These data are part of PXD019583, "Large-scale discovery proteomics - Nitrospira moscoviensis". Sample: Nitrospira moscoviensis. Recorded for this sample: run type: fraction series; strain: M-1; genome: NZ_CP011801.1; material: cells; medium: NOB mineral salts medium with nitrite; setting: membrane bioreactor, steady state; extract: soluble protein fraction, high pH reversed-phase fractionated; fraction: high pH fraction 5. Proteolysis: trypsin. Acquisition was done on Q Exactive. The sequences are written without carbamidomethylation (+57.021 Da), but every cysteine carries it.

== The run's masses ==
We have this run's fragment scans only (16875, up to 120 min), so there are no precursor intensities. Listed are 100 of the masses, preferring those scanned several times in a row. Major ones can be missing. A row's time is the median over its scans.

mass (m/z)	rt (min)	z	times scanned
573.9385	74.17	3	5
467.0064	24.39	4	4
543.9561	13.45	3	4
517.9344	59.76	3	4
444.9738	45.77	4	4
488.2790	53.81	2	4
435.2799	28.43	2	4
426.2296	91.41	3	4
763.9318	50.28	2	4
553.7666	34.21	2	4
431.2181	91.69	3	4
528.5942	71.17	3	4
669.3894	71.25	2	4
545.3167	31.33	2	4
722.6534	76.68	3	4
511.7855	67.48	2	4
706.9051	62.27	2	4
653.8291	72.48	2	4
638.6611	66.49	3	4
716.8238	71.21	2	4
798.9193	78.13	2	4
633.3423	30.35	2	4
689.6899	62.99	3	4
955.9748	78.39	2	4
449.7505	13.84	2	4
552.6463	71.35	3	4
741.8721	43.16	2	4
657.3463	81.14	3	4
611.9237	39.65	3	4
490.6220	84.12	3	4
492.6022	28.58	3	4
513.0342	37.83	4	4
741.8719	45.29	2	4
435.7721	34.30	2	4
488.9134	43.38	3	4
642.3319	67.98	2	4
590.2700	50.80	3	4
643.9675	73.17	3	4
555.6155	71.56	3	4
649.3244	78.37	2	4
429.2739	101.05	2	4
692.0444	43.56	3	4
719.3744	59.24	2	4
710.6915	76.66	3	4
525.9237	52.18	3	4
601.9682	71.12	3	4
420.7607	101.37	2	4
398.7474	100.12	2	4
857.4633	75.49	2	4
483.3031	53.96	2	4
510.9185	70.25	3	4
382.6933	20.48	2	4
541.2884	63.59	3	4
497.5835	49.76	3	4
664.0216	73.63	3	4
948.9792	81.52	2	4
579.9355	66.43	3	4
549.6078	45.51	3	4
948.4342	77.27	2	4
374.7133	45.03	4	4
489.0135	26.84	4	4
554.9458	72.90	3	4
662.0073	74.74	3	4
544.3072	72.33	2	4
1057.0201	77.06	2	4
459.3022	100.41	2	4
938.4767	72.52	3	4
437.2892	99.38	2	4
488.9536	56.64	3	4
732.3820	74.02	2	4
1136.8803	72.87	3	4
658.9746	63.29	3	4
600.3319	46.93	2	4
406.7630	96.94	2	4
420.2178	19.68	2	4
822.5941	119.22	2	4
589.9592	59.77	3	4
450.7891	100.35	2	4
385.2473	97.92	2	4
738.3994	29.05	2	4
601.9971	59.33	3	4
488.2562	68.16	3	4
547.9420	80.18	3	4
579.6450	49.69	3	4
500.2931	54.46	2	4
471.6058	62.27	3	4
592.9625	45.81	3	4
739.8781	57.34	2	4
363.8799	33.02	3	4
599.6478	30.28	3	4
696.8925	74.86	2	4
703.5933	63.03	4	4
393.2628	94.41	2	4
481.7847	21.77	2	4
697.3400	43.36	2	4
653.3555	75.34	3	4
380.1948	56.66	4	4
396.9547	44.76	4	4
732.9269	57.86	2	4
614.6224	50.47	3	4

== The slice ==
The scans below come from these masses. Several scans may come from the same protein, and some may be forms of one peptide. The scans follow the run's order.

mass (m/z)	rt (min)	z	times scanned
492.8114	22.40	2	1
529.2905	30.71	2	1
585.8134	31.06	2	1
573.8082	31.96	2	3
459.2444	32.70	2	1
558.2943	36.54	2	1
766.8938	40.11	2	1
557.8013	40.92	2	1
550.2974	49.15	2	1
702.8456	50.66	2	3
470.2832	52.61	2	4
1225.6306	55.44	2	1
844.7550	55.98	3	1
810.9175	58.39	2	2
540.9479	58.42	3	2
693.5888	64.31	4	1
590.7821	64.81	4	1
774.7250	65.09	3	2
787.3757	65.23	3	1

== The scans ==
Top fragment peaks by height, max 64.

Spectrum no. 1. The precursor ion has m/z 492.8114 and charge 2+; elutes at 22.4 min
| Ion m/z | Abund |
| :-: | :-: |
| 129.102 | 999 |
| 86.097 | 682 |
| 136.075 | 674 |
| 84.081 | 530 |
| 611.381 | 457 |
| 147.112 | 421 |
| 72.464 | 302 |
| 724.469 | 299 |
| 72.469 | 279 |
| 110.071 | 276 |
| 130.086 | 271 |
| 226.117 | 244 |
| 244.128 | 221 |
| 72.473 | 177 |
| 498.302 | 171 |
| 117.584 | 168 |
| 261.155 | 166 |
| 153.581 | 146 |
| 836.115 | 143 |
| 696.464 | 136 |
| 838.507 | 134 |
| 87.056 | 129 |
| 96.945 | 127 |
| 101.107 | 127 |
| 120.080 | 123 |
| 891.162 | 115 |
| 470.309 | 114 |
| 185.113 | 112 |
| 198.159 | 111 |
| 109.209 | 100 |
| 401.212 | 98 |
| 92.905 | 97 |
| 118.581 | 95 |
Assignment: IREVLLNK, probability 0.99
From: Outer membrane protein assembly factor BamA (NITMOv2_3540, A0A0K2GH52)
Assignments:
ion	m/z
y1-H2O+	129.10
imm(L/I)	86.10
imm(K-NH3)	84.08
b5+	611.38
y1+	147.11
b6+	724.47
y1-NH3+	130.09
y2-NH3+	244.13
b4+	498.30
y2+	261.16
b7+	838.51
imm(N)	87.06
imm(K)	101.11
a4+	470.31

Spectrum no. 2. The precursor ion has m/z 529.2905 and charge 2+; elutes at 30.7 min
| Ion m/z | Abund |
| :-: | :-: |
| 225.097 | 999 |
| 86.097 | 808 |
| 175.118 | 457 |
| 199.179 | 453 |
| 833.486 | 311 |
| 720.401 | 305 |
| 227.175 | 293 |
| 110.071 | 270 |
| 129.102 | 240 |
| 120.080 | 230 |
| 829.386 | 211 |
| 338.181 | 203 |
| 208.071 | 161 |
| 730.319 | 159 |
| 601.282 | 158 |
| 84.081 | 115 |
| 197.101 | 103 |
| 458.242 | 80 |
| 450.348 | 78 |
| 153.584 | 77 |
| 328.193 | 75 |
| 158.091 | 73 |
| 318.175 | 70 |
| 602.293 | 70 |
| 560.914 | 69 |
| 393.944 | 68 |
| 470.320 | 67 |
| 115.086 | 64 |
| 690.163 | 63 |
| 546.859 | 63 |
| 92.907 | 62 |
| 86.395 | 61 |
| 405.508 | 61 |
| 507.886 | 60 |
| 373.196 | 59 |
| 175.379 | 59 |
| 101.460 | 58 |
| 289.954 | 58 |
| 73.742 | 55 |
Assignment: SHLFVVAER, probability 0.90
From: 6-phosphofructokinase (NITMOv2_1057, A0A0K2G961)
Assignments:
ion	m/z
b2+	225.10
imm(L/I)	86.10
y1+	175.12
y7+	833.49
y6+	720.40
imm(H)	110.07
imm(F)	120.08
b3+	338.18
a2+	197.10
y1-NH3+	158.09

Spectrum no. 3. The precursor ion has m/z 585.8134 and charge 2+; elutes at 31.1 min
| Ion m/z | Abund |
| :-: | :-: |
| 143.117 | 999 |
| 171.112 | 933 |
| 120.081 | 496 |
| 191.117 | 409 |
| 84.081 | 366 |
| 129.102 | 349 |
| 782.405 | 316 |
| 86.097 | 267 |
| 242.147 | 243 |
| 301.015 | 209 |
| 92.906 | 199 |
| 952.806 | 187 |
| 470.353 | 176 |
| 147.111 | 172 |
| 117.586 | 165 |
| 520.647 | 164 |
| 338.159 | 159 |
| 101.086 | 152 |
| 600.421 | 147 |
Assignment: GIAFGGPHSISK, probability 0.90
From: Conserved exported protein (NITMOv2_1358, A0A0K2G9Y7)
Assignments:
ion	m/z
a2+	143.12
b2+	171.11
imm(F)	120.08
imm(K-NH3)	84.08
y1-H2O+	129.10
y8+	782.41
imm(L/I)	86.10
b3+	242.15
y1+	147.11

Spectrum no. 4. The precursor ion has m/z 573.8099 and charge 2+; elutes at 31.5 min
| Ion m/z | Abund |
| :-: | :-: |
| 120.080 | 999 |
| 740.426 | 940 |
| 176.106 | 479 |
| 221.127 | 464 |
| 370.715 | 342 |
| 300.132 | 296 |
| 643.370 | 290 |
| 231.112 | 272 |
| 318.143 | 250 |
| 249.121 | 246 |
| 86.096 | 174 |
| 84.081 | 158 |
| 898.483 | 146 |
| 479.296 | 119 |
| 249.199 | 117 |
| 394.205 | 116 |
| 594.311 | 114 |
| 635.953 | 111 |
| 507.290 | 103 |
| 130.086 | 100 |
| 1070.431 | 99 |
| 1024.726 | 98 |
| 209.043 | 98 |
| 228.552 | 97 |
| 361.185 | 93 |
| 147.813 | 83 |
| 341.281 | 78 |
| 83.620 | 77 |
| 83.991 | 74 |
Assignment: FTSAPPGAALSK, probability 0.90
From: Uncharacterized protein (NITMOv2_4127, A0A0K2GI30)
Assignments:
ion	m/z
imm(F)	120.08
y8+	740.43
a2+	221.13
y8++	370.72
y7+	643.37
b2-H2O+	231.11
b3-H2O+	318.14
b2+	249.12
imm(L/I)	86.10
imm(K-NH3)	84.08
y10+	898.48
int. PPGAA	394.21
int. PPGAAL	507.29
y1-NH3+	130.09

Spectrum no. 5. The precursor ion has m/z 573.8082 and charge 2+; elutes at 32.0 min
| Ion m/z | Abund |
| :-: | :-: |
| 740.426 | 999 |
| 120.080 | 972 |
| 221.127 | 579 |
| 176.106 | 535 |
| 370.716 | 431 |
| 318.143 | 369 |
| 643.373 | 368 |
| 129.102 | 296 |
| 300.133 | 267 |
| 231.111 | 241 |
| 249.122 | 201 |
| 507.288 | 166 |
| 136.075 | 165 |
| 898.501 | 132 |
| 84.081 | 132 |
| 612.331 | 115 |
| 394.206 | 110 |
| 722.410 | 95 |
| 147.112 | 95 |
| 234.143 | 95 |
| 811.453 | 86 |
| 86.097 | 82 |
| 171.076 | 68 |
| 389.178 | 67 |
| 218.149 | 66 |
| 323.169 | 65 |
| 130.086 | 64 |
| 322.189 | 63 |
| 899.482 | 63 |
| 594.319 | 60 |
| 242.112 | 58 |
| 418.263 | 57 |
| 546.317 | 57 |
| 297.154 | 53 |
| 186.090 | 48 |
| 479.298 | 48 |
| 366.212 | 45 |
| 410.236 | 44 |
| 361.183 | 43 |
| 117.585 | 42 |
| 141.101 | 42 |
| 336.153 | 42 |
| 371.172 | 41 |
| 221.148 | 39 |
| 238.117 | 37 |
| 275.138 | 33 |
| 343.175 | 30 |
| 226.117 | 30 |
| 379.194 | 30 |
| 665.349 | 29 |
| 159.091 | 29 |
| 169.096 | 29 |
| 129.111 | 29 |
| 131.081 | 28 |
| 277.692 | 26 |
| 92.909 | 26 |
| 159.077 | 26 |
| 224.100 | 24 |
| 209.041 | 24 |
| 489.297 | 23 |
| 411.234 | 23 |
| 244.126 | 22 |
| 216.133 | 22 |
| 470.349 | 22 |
Same precursor as scan 4 and at about the same time. Shared peaks include that scan's b2+, y7+, y8+, y8++ and y10+.
Assignment: FTSAPPGAALSK, probability 0.99
From: Uncharacterized protein (NITMOv2_4127, A0A0K2GI30)
Assignments:
ion	m/z
y8+	740.43
imm(F)	120.08
a2+	221.13
y8++	370.72
b3-H2O+	318.14
y7+	643.37
y1-H2O+	129.10
b2-H2O+	231.11
b2+	249.12
int. PPGAAL	507.29
y10+	898.50
imm(K-NH3)	84.08
int. PPGAA	394.21
y8-H2O+	722.41
y1+	147.11
y2+	234.14
imm(L/I)	86.10
b4-H2O+	389.18
int. APPG	323.17
y1-NH3+	130.09
y7++	322.19
y4+	418.26
y6+	546.32
int. PGAA	297.15
int. PGAAL	410.24
int. AP-CO	141.10
b3+	336.15
int. PGA	226.12
int. AP	169.10
int. SA-CO	131.08
int. SA	159.08
y5+	489.30
y2-H2O+	216.13

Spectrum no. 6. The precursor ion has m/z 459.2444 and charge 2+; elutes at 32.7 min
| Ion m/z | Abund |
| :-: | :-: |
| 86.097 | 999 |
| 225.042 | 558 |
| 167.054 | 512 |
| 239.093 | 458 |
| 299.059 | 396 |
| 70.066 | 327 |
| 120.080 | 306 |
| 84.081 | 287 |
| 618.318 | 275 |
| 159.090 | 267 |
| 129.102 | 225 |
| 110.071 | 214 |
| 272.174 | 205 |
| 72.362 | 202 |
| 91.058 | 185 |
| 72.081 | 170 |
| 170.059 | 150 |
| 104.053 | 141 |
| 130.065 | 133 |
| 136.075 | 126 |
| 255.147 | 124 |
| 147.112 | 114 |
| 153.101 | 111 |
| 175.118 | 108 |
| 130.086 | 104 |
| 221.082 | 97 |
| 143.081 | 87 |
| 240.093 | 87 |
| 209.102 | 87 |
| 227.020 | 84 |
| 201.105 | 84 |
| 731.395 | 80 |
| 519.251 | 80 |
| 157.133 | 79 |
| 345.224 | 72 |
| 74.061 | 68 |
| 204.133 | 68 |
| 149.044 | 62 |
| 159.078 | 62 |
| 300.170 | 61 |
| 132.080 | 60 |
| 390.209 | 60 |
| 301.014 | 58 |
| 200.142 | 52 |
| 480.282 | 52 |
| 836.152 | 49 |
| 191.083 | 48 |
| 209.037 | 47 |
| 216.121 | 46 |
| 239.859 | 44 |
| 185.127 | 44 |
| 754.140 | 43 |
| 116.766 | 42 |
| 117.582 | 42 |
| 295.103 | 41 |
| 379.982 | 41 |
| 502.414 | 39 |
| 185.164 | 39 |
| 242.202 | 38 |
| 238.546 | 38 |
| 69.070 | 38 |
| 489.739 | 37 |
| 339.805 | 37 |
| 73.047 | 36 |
Assignment: WLVEQSR, probability 0.99
From: Arsenosugar biosynthesis radical SAM protein ArsS-like C-terminal domain-containing protein (NITMOv2_4158, A0A0K2GHU4)
Assignments:
ion	m/z
imm(L/I)	86.10
y5+	618.32
imm(W)	159.09
a2+	272.17
imm(V)	72.08
y1+	175.12
y6+	731.40
y4+	519.25
b2+	300.17
y3+	390.21

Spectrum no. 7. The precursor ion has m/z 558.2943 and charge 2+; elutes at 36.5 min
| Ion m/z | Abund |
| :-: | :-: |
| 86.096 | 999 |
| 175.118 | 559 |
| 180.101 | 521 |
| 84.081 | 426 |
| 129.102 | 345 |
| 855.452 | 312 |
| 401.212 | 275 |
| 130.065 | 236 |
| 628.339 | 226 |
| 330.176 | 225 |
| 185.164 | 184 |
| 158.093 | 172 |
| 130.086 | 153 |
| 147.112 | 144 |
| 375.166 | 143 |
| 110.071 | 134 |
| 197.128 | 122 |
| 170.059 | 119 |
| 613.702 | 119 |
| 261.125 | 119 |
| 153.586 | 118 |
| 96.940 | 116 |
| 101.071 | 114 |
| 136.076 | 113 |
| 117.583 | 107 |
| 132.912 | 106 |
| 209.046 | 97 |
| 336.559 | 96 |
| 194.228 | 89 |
Assignment: LM[Oxidation]NLQVPER, probability 0.99
From: NADH-quinone oxidoreductase subunit D (nuoD, A0A0K2G6W7)
Assignments:
ion	m/z
imm(L/I)	86.10
y1+	175.12
y3+	401.21
y5+	628.34
y1-NH3+	158.09
b3+	375.17
b2-CH4SO+	197.13
b2+	261.13
imm(Q)	101.07

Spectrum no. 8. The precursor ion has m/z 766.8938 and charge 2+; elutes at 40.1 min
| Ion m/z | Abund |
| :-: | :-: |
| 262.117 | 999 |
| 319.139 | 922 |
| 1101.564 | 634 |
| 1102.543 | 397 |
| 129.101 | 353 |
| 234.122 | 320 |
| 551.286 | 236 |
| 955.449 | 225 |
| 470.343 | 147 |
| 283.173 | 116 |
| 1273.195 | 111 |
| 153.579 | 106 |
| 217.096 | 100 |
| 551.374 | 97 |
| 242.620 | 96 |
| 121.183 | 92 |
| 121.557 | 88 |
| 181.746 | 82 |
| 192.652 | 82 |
Assignment: NFGLPGKGWDEGKK, probability 0.60
From: Putative Cytochrome c (NITMOv2_0731, A0A0K2G980), if the peptide is right
Assignments:
ion	m/z
b2+	262.12
b3+	319.14
y10+	1101.56
y1-H2O+	129.10
a2+	234.12
y10++	551.29

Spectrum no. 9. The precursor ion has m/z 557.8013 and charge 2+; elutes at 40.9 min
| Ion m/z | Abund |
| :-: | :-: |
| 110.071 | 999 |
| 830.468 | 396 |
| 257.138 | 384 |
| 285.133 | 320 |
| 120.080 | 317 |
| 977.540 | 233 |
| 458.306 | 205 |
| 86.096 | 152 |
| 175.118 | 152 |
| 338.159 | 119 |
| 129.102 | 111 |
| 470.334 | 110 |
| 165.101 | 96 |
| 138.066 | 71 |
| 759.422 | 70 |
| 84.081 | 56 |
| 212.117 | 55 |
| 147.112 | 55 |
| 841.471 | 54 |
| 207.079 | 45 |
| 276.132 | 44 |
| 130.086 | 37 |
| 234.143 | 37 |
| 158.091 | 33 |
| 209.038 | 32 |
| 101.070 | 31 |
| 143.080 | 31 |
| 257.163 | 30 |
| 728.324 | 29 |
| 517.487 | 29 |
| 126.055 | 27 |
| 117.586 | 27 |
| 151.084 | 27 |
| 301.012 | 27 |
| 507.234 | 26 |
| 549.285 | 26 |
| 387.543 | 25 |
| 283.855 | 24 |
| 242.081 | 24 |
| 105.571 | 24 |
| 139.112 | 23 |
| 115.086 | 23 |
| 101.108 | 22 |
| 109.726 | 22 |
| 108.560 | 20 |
Assignment: HFASVDALVR, probability 0.99
From: Putative transmembrane signal transduction receptor and sigma-54 dependent response regulator (NITMOv2_0792, A0A0K2G9E2)
Assignments:
ion	m/z
imm(H)	110.07
y8+	830.47
a2+	257.14
b2+	285.13
imm(F)	120.08
y9+	977.54
y4+	458.31
imm(L/I)	86.10
y1+	175.12
b3-H2O+	338.16
y1-NH3+	158.09
y2-NH3+	257.16
parent-NH3++	549.29

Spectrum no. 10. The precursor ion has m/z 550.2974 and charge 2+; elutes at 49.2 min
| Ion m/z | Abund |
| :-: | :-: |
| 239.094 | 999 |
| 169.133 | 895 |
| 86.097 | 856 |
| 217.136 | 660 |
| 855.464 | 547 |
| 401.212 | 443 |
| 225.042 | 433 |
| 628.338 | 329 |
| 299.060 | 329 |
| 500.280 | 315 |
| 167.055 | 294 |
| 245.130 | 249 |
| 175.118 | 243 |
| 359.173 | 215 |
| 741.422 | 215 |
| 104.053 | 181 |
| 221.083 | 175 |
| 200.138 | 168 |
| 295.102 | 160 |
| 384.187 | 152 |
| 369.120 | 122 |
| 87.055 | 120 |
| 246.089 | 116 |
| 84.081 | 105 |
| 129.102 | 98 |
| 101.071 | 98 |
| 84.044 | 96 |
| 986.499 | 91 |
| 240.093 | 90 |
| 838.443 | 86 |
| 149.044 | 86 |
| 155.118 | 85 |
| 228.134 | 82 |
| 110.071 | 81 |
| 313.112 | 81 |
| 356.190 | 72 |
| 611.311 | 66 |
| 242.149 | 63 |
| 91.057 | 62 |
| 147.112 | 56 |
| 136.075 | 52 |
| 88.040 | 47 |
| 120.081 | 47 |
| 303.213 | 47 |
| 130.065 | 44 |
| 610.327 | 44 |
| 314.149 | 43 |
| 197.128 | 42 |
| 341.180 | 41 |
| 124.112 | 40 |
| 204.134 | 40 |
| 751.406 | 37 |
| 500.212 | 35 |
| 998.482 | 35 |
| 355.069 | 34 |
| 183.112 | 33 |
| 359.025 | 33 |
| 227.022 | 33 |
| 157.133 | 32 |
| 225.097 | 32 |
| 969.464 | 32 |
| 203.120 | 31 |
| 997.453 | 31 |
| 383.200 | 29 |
Compared with scan 7, the neutral mass is about 15.99 Da lighter. Shared peaks include scan 7's y1+, y3+ and y5+. Shifted by that mass: scan 7's b2+ to 245.13, b3+ to 359.17.
Assignment: LMNLQVPER, probability 0.99
From: NADH-quinone oxidoreductase subunit D (nuoD, A0A0K2G6W7)
Assignments:
ion	m/z
int. VP-CO	169.13
imm(L/I)	86.10
a2+	217.14
y7+	855.46
y3+	401.21
y5+	628.34
y4+	500.28
b2+	245.13
y1+	175.12
b3+	359.17
y6+	741.42
imm(M)	104.05
int. NL-CO	200.14
y3-NH3+	384.19
imm(N)	87.06
int. MN	246.09
imm(Q)	101.07
imm(E-H2O)	84.04
y8+	986.50
y7-NH3+	838.44
int. NL	228.13
int. NLQ	356.19
y5-NH3+	611.31
int. LQ	242.15
y5-H2O+	610.33
int. VP	197.13
y3-H2O+	383.20

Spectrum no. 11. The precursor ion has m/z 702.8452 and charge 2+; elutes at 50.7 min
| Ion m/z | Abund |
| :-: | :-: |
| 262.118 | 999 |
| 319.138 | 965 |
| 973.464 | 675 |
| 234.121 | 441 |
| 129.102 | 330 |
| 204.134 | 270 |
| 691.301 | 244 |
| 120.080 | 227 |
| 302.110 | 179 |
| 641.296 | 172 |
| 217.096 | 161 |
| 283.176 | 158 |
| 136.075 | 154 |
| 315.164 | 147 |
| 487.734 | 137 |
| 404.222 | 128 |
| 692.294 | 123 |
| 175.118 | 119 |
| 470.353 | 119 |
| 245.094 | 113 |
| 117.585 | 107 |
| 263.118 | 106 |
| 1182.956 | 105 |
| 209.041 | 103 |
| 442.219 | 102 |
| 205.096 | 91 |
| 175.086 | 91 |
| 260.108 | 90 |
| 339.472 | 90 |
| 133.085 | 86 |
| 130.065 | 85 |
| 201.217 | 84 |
Assignment: NFGLPGKGWDEGK, probability 0.90
From: Putative Cytochrome c (NITMOv2_0731, A0A0K2G980)
Assignments:
ion	m/z
b2+	262.12
b3+	319.14
y9+	973.46
a2+	234.12
y1-H2O+	129.10
y2+	204.13
y6+	691.30
imm(F)	120.08
b3-NH3+	302.11
int. PGKGWD	641.30
int. PGK	283.18
y3-H2O+	315.16
b2-NH3+	245.09
int. FG	205.10

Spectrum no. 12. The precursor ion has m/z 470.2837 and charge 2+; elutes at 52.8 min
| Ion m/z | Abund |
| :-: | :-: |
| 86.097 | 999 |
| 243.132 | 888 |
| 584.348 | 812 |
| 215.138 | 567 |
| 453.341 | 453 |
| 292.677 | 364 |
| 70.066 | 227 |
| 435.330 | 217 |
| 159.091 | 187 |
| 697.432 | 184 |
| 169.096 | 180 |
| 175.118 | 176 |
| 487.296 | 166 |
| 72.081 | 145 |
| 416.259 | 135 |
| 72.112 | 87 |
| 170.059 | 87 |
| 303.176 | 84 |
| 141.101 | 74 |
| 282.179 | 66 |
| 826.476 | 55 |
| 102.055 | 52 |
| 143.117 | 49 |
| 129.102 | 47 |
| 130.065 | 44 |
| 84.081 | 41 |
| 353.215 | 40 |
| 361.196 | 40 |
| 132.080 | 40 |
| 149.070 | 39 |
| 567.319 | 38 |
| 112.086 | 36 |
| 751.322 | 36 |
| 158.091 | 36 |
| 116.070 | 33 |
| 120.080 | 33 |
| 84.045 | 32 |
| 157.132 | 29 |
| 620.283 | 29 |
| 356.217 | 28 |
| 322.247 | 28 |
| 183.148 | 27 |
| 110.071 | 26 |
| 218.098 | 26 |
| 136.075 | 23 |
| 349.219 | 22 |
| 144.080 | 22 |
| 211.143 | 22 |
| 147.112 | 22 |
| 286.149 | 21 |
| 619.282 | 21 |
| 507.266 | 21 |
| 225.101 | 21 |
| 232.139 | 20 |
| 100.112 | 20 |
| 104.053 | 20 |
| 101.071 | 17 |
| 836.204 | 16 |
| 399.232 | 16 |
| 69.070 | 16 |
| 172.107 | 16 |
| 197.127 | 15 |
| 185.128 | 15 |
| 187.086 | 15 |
Assignment: IELPAIAGR, probability 0.99
From: Outer membrane protein assembly factor BamA (NITMOv2_3540, A0A0K2GH52)
Assignments:
ion	m/z
imm(L/I)	86.10
b2+	243.13
y6+	584.35
a2+	215.14
y6++	292.68
imm(P)	70.07
y7+	697.43
int. PA	169.10
y1+	175.12
y5+	487.30
y4+	416.26
y3+	303.18
int. PA-CO	141.10
int. LPA	282.18
y8+	826.48
imm(E)	102.06
int. PAIA	353.22
y6-NH3+	567.32
imm(R-NH3)	112.09
y1-NH3+	158.09
imm(E-H2O)	84.05
int. AI-CO	157.13
b3+	356.22
int. LP-CO	183.15
y7++	349.22
int. LP	211.14
y3-NH3+	286.15
y2+	232.14
y4-NH3+	399.23
int. AI	185.13

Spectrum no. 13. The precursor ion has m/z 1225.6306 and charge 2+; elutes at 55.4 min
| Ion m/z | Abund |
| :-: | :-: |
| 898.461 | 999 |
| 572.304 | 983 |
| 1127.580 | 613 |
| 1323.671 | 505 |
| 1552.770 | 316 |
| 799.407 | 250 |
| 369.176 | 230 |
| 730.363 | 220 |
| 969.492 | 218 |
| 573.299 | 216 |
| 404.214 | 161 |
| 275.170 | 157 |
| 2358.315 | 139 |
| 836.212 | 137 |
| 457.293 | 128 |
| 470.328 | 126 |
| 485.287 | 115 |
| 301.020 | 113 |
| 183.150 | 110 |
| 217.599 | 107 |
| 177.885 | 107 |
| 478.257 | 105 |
Assignment: KAWVDAGAVSAAPVSAAPASAPAEAGK, probability 0.90
From: Putative Cytochrome c (NITMOv2_0731, A0A0K2G980)
Assignments:
ion	m/z
b9+	898.46
y6+	572.30
b12+	1127.58
y15+	1323.67
y18+	1552.77
b8+	799.41
int. APAE	369.18
y8+	730.36
y11+	969.49
y4+	404.21
y3+	275.17
b4+	485.29

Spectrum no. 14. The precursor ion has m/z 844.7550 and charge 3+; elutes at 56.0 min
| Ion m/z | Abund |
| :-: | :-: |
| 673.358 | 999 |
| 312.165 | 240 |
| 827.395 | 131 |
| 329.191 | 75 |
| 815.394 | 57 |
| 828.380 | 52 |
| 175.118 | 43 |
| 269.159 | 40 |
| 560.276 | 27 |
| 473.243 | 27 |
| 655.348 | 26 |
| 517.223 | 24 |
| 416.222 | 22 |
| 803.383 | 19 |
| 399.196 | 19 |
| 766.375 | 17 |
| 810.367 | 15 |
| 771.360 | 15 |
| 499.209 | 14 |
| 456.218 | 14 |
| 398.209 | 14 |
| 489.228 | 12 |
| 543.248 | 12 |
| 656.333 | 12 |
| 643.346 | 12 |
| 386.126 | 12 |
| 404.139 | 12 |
Assignment: ITGMQPQAQTLAQGYQENAVDLR, probability 0.30
From: General secretion pathway protein M (NITMOv2_2114, A0A0K2GC43), if the peptide is right
Assignments:
ion	m/z
b8+	827.40
y1+	175.12
b8-NH3+	810.37

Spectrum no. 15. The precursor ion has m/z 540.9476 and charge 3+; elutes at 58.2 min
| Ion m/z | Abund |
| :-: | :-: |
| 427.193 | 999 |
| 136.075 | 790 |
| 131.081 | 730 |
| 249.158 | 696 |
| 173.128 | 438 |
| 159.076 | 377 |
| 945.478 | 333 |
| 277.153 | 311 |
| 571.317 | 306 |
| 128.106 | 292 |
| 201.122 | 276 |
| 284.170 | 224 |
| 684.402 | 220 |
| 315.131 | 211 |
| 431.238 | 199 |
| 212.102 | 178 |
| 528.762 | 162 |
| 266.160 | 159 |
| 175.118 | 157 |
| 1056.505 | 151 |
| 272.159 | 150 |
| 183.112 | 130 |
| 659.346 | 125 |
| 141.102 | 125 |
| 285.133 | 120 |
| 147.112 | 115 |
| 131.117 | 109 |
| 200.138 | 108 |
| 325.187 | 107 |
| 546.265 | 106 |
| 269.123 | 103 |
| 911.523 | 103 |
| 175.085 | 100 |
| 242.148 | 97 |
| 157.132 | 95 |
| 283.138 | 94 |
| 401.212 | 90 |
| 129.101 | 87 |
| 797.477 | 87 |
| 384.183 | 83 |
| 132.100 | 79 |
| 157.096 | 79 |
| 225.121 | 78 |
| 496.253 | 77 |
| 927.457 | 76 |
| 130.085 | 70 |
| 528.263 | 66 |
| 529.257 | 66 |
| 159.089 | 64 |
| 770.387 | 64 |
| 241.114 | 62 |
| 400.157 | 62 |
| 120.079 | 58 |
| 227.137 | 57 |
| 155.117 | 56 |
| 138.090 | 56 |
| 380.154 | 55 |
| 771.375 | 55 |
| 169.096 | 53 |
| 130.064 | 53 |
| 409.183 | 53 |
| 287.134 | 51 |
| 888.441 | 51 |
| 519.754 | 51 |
Assignment: SAIYLQGTQLDFHK, probability 0.99
From: FeS cluster assembly protein (iscA, A0A0K2GJ83)
Assignments:
ion	m/z
imm(Y)	136.08
a2+	131.08
b2+	159.08
y8+	945.48
y2+	284.17
y3+	431.24
y9-NH3++	528.76
y2-H2O+	266.16
y9-NH3+	1056.51
b3+	272.16
y5+	659.35
y1+	147.11
y4+	546.27
int. QGT-H2O	269.12
y1-H2O+	129.10
y8-H2O+	927.46
y1-NH3+	130.09
y6-NH3+	770.39
int. DFH	400.16
imm(F)	120.08
int. QGT	287.13

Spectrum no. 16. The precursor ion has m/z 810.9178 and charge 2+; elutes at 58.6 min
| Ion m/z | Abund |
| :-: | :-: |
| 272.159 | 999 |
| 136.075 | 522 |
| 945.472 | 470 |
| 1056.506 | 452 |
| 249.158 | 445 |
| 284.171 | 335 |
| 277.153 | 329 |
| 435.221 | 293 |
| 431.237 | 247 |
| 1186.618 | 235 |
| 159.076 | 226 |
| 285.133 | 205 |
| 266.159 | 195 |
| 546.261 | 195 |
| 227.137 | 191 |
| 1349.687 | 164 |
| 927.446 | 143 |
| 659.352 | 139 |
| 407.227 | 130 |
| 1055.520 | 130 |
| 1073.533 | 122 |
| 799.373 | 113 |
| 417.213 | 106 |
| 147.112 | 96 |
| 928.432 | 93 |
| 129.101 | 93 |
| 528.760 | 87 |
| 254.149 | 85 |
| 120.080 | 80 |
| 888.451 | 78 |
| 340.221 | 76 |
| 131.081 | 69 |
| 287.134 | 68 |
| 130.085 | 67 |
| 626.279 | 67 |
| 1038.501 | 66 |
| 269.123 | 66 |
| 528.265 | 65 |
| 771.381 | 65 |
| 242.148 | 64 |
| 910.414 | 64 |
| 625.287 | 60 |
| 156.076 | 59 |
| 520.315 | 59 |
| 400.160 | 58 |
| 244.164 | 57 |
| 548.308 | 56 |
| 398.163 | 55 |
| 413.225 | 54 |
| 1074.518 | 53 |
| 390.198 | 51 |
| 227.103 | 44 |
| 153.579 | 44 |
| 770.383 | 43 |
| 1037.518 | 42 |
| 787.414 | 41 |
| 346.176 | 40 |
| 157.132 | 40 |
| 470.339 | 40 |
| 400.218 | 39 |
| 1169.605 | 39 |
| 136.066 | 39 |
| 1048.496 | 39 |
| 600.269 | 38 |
Same neutral mass as scan 15, in a different charge state and at about the same time. Shared peaks include scan 15's b2+, b3+, y1+, y2+, y3+, y4+, y5+ and y8+.
Assignment: SAIYLQGTQLDFHK, probability 0.99
From: FeS cluster assembly protein (iscA, A0A0K2GJ83)
Assignments:
ion	m/z
b3+	272.16
imm(Y)	136.08
y8+	945.47
y9-NH3+	1056.51
int. IY-CO	249.16
y2+	284.17
int. IY	277.15
b4+	435.22
y3+	431.24
y10+	1186.62
b2+	159.08
int. FH	285.13
y2-H2O+	266.16
y4+	546.26
y11+	1349.69
y5+	659.35
a4+	407.23
y9-H2O+	1055.52
y9+	1073.53
b4-H2O+	417.21
y1+	147.11
y1-H2O+	129.10
y9-NH3++	528.76
b3-H2O+	254.15
imm(F)	120.08
y7+	888.45
a2+	131.08
int. QGT	287.13
y1-NH3+	130.09
int. QGT-H2O	269.12
int. LQ	242.15
int. DFH	400.16
a3+	244.16
b5+	548.31
y3-H2O+	413.23
y6-NH3+	770.38
y6+	787.41
int. LQGT	400.22
y10-NH3+	1169.61

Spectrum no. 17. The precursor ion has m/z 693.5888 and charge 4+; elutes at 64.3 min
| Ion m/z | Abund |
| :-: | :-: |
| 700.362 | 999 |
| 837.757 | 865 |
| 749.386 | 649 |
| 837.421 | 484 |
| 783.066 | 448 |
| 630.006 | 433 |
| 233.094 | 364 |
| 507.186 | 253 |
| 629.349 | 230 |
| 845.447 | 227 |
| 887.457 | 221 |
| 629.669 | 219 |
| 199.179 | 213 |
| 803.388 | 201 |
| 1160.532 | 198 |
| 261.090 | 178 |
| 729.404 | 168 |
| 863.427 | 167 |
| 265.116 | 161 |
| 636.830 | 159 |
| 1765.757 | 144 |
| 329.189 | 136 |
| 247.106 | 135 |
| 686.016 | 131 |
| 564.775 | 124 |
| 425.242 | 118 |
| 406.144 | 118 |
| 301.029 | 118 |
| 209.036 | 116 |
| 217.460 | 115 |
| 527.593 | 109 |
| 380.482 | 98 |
Assignment: EMYTFPDRDGTSLTLRPEGTAGTVR at M+1, probability 0.90
From: Histidine--tRNA ligase (hisS, A0A0K2GJW2)
Assignments:
ion	m/z
y20+++	700.36
y23+++ isotope	837.76
y21+++	749.39
y23+++	837.42
y22+++	783.07
y18+++ isotope	630.01
a2+	233.09
b4-H2O+	507.19
y12++	629.35
y9+	887.46
y18+++	629.67
b2+	261.09
y14++	729.40
int. YT	265.12
int. YT-H2O	247.11
b3-H2O+	406.14

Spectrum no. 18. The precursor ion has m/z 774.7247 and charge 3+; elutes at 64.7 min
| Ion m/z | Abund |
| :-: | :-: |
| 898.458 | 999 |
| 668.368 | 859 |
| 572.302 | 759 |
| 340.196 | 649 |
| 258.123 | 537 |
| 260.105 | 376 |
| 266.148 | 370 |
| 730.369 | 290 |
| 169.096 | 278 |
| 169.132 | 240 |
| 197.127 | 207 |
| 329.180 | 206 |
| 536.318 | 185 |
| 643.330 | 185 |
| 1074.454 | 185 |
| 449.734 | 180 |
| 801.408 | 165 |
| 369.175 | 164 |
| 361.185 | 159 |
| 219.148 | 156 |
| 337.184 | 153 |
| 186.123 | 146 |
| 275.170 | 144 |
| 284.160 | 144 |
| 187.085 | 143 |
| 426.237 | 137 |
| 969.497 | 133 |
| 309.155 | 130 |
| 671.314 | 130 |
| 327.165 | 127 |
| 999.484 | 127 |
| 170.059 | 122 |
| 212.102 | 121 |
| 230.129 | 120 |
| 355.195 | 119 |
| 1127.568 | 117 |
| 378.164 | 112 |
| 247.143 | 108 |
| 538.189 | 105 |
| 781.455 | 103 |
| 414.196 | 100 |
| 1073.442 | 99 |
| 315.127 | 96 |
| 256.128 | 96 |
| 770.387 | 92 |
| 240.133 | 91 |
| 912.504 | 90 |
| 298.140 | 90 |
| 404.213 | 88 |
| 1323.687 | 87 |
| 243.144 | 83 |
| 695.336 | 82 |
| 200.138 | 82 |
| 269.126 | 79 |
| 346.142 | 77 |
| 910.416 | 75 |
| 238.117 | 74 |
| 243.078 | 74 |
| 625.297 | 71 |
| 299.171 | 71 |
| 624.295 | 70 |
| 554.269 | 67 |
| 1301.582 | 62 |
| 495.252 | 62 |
Compared with scan 13, this peptide measures about 128.09 Da lighter. The peaks in common include scan 13's y3+, y4+, y6+, y8+, y11+ and y15+. Shifted by that mass: that scan's b8+ to 671.31 (b7+ here), b12+ to 999.48 (b11+ here).
Assignment: AWVDAGAVSAAPVSAAPASAPAEAGK, probability 0.99
From: Putative Cytochrome c (NITMOv2_0731, A0A0K2G980)
Assignments:
ion	m/z
y10+	898.46
y6+	572.30
b2+	258.12
int. PVS-H2O	266.15
y8+	730.37
int. AVSA	329.18
y10++	449.73
y9+	801.41
int. APAE	369.18
y2-H2O+	186.12
y3+	275.17
int. PVS	284.16
y11+	969.50
b7+	671.31
int. SAAP	327.17
b11+	999.48
a2+	230.13
int. APVS	355.20
y13+	1127.57
int. DAGA	315.13
int. PAS	256.13
b8+	770.39
int. AAP	240.13
int. PAE	298.14
y4+	404.21
y15+	1323.69
int. PAS-H2O	238.12
int. AGAV	299.17
int. PASAPA	495.25

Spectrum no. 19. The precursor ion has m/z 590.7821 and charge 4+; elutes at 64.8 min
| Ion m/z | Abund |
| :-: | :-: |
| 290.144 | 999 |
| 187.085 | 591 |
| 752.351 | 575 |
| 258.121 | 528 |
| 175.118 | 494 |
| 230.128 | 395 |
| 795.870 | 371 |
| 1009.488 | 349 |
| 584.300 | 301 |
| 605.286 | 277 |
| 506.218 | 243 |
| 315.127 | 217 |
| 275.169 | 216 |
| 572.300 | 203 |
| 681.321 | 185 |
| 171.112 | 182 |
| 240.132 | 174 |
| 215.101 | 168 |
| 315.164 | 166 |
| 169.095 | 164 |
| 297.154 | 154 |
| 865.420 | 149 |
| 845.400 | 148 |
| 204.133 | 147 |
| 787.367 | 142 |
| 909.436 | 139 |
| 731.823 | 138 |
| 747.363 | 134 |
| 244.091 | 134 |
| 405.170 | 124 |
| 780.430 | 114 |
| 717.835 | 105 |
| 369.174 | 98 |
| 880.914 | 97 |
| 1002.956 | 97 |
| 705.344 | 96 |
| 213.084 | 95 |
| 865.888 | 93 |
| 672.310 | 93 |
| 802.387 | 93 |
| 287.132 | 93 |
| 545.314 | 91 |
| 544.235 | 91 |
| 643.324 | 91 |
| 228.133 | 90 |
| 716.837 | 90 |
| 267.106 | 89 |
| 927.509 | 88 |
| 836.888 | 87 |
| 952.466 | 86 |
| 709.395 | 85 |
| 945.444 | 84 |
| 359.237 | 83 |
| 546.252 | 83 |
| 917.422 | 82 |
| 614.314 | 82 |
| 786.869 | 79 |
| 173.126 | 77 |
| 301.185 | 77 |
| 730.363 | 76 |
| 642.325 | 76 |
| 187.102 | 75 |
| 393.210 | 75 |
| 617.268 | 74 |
Assignment: unknown

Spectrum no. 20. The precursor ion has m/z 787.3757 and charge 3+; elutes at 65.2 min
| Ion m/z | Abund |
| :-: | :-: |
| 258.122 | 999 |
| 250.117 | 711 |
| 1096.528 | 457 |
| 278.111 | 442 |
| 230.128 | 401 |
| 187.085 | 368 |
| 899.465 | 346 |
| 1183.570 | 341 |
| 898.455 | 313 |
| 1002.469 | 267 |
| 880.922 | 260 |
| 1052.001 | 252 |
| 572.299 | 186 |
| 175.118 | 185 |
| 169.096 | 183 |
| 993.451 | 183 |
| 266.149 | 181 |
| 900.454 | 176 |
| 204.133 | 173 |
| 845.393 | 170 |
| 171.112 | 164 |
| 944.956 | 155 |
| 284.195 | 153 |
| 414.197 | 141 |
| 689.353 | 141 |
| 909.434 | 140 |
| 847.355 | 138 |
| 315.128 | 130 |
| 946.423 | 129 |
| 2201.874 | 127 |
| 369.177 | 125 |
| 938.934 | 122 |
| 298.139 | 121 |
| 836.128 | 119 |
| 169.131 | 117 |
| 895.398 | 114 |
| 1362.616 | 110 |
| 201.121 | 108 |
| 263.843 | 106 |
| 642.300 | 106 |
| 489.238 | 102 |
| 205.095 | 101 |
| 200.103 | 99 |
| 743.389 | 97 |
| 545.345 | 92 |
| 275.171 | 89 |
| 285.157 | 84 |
Assignment: not identified

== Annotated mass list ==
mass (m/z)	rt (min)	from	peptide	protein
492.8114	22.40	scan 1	IREVLLNK	Outer membrane protein assembly factor BamA (A0A0K2GH52)
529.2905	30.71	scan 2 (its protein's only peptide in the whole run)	SHLFVVAER	6-phosphofructokinase (A0A0K2G961) (rests on one peptide)
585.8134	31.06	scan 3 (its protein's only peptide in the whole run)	GIAFGGPHSISK	Conserved exported protein (A0A0K2G9Y7) (rests on one peptide)
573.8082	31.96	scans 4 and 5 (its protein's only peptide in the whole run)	FTSAPPGAALSK	Uncharacterized protein (A0A0K2GI30) (rests on one peptide)
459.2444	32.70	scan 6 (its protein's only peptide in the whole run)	WLVEQSR	Arsenosugar biosynthesis radical SAM protein ArsS-like C-terminal domain-containing protein (A0A0K2GHU4) (rests on one peptide)
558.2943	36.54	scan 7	LM[Oxidation]NLQVPER	nuoD
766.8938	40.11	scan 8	NFGLPGKGWDEGKK (uncertain)	Putative Cytochrome c (A0A0K2G980), if the peptide is right
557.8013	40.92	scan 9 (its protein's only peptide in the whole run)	HFASVDALVR	Putative transmembrane signal transduction receptor and sigma-54 dependent response regulator (A0A0K2G9E2) (rests on one peptide)
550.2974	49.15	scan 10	LMNLQVPER	nuoD
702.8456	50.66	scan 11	NFGLPGKGWDEGK	Putative Cytochrome c (A0A0K2G980)
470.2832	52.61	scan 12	IELPAIAGR	Outer membrane protein assembly factor BamA (A0A0K2GH52)
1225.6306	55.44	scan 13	KAWVDAGAVSAAPVSAAPASAPAEAGK	Putative Cytochrome c (A0A0K2G980)
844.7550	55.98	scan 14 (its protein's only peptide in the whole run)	ITGMQPQAQTLAQGYQENAVDLR (only a guess)	General secretion pathway protein M (A0A0K2GC43), if the peptide is right (rests on one peptide)
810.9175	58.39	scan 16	SAIYLQGTQLDFHK	iscA
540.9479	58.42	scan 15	SAIYLQGTQLDFHK	iscA
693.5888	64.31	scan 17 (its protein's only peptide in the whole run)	EMYTFPDRDGTSLTLRPEGTAGTVR at M+1	hisS (rests on one peptide)
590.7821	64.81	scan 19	not assigned	-
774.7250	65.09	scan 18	AWVDAGAVSAAPVSAAPASAPAEAGK	Putative Cytochrome c (A0A0K2G980)
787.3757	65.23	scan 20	not assigned	-

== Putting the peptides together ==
- Scans 1 and 12: 2 peptides of Outer membrane protein assembly factor BamA (NITMOv2_3540, A0A0K2GH52). These scans cover residues 55-63 and 255-262 of its 780 residues.
- Scans 11, 13 and 18: 3 peptides of Putative Cytochrome c (NITMOv2_0731, A0A0K2G980). These scans cover residues 143-182 of its 182 residues. Scan 8 may belong here too.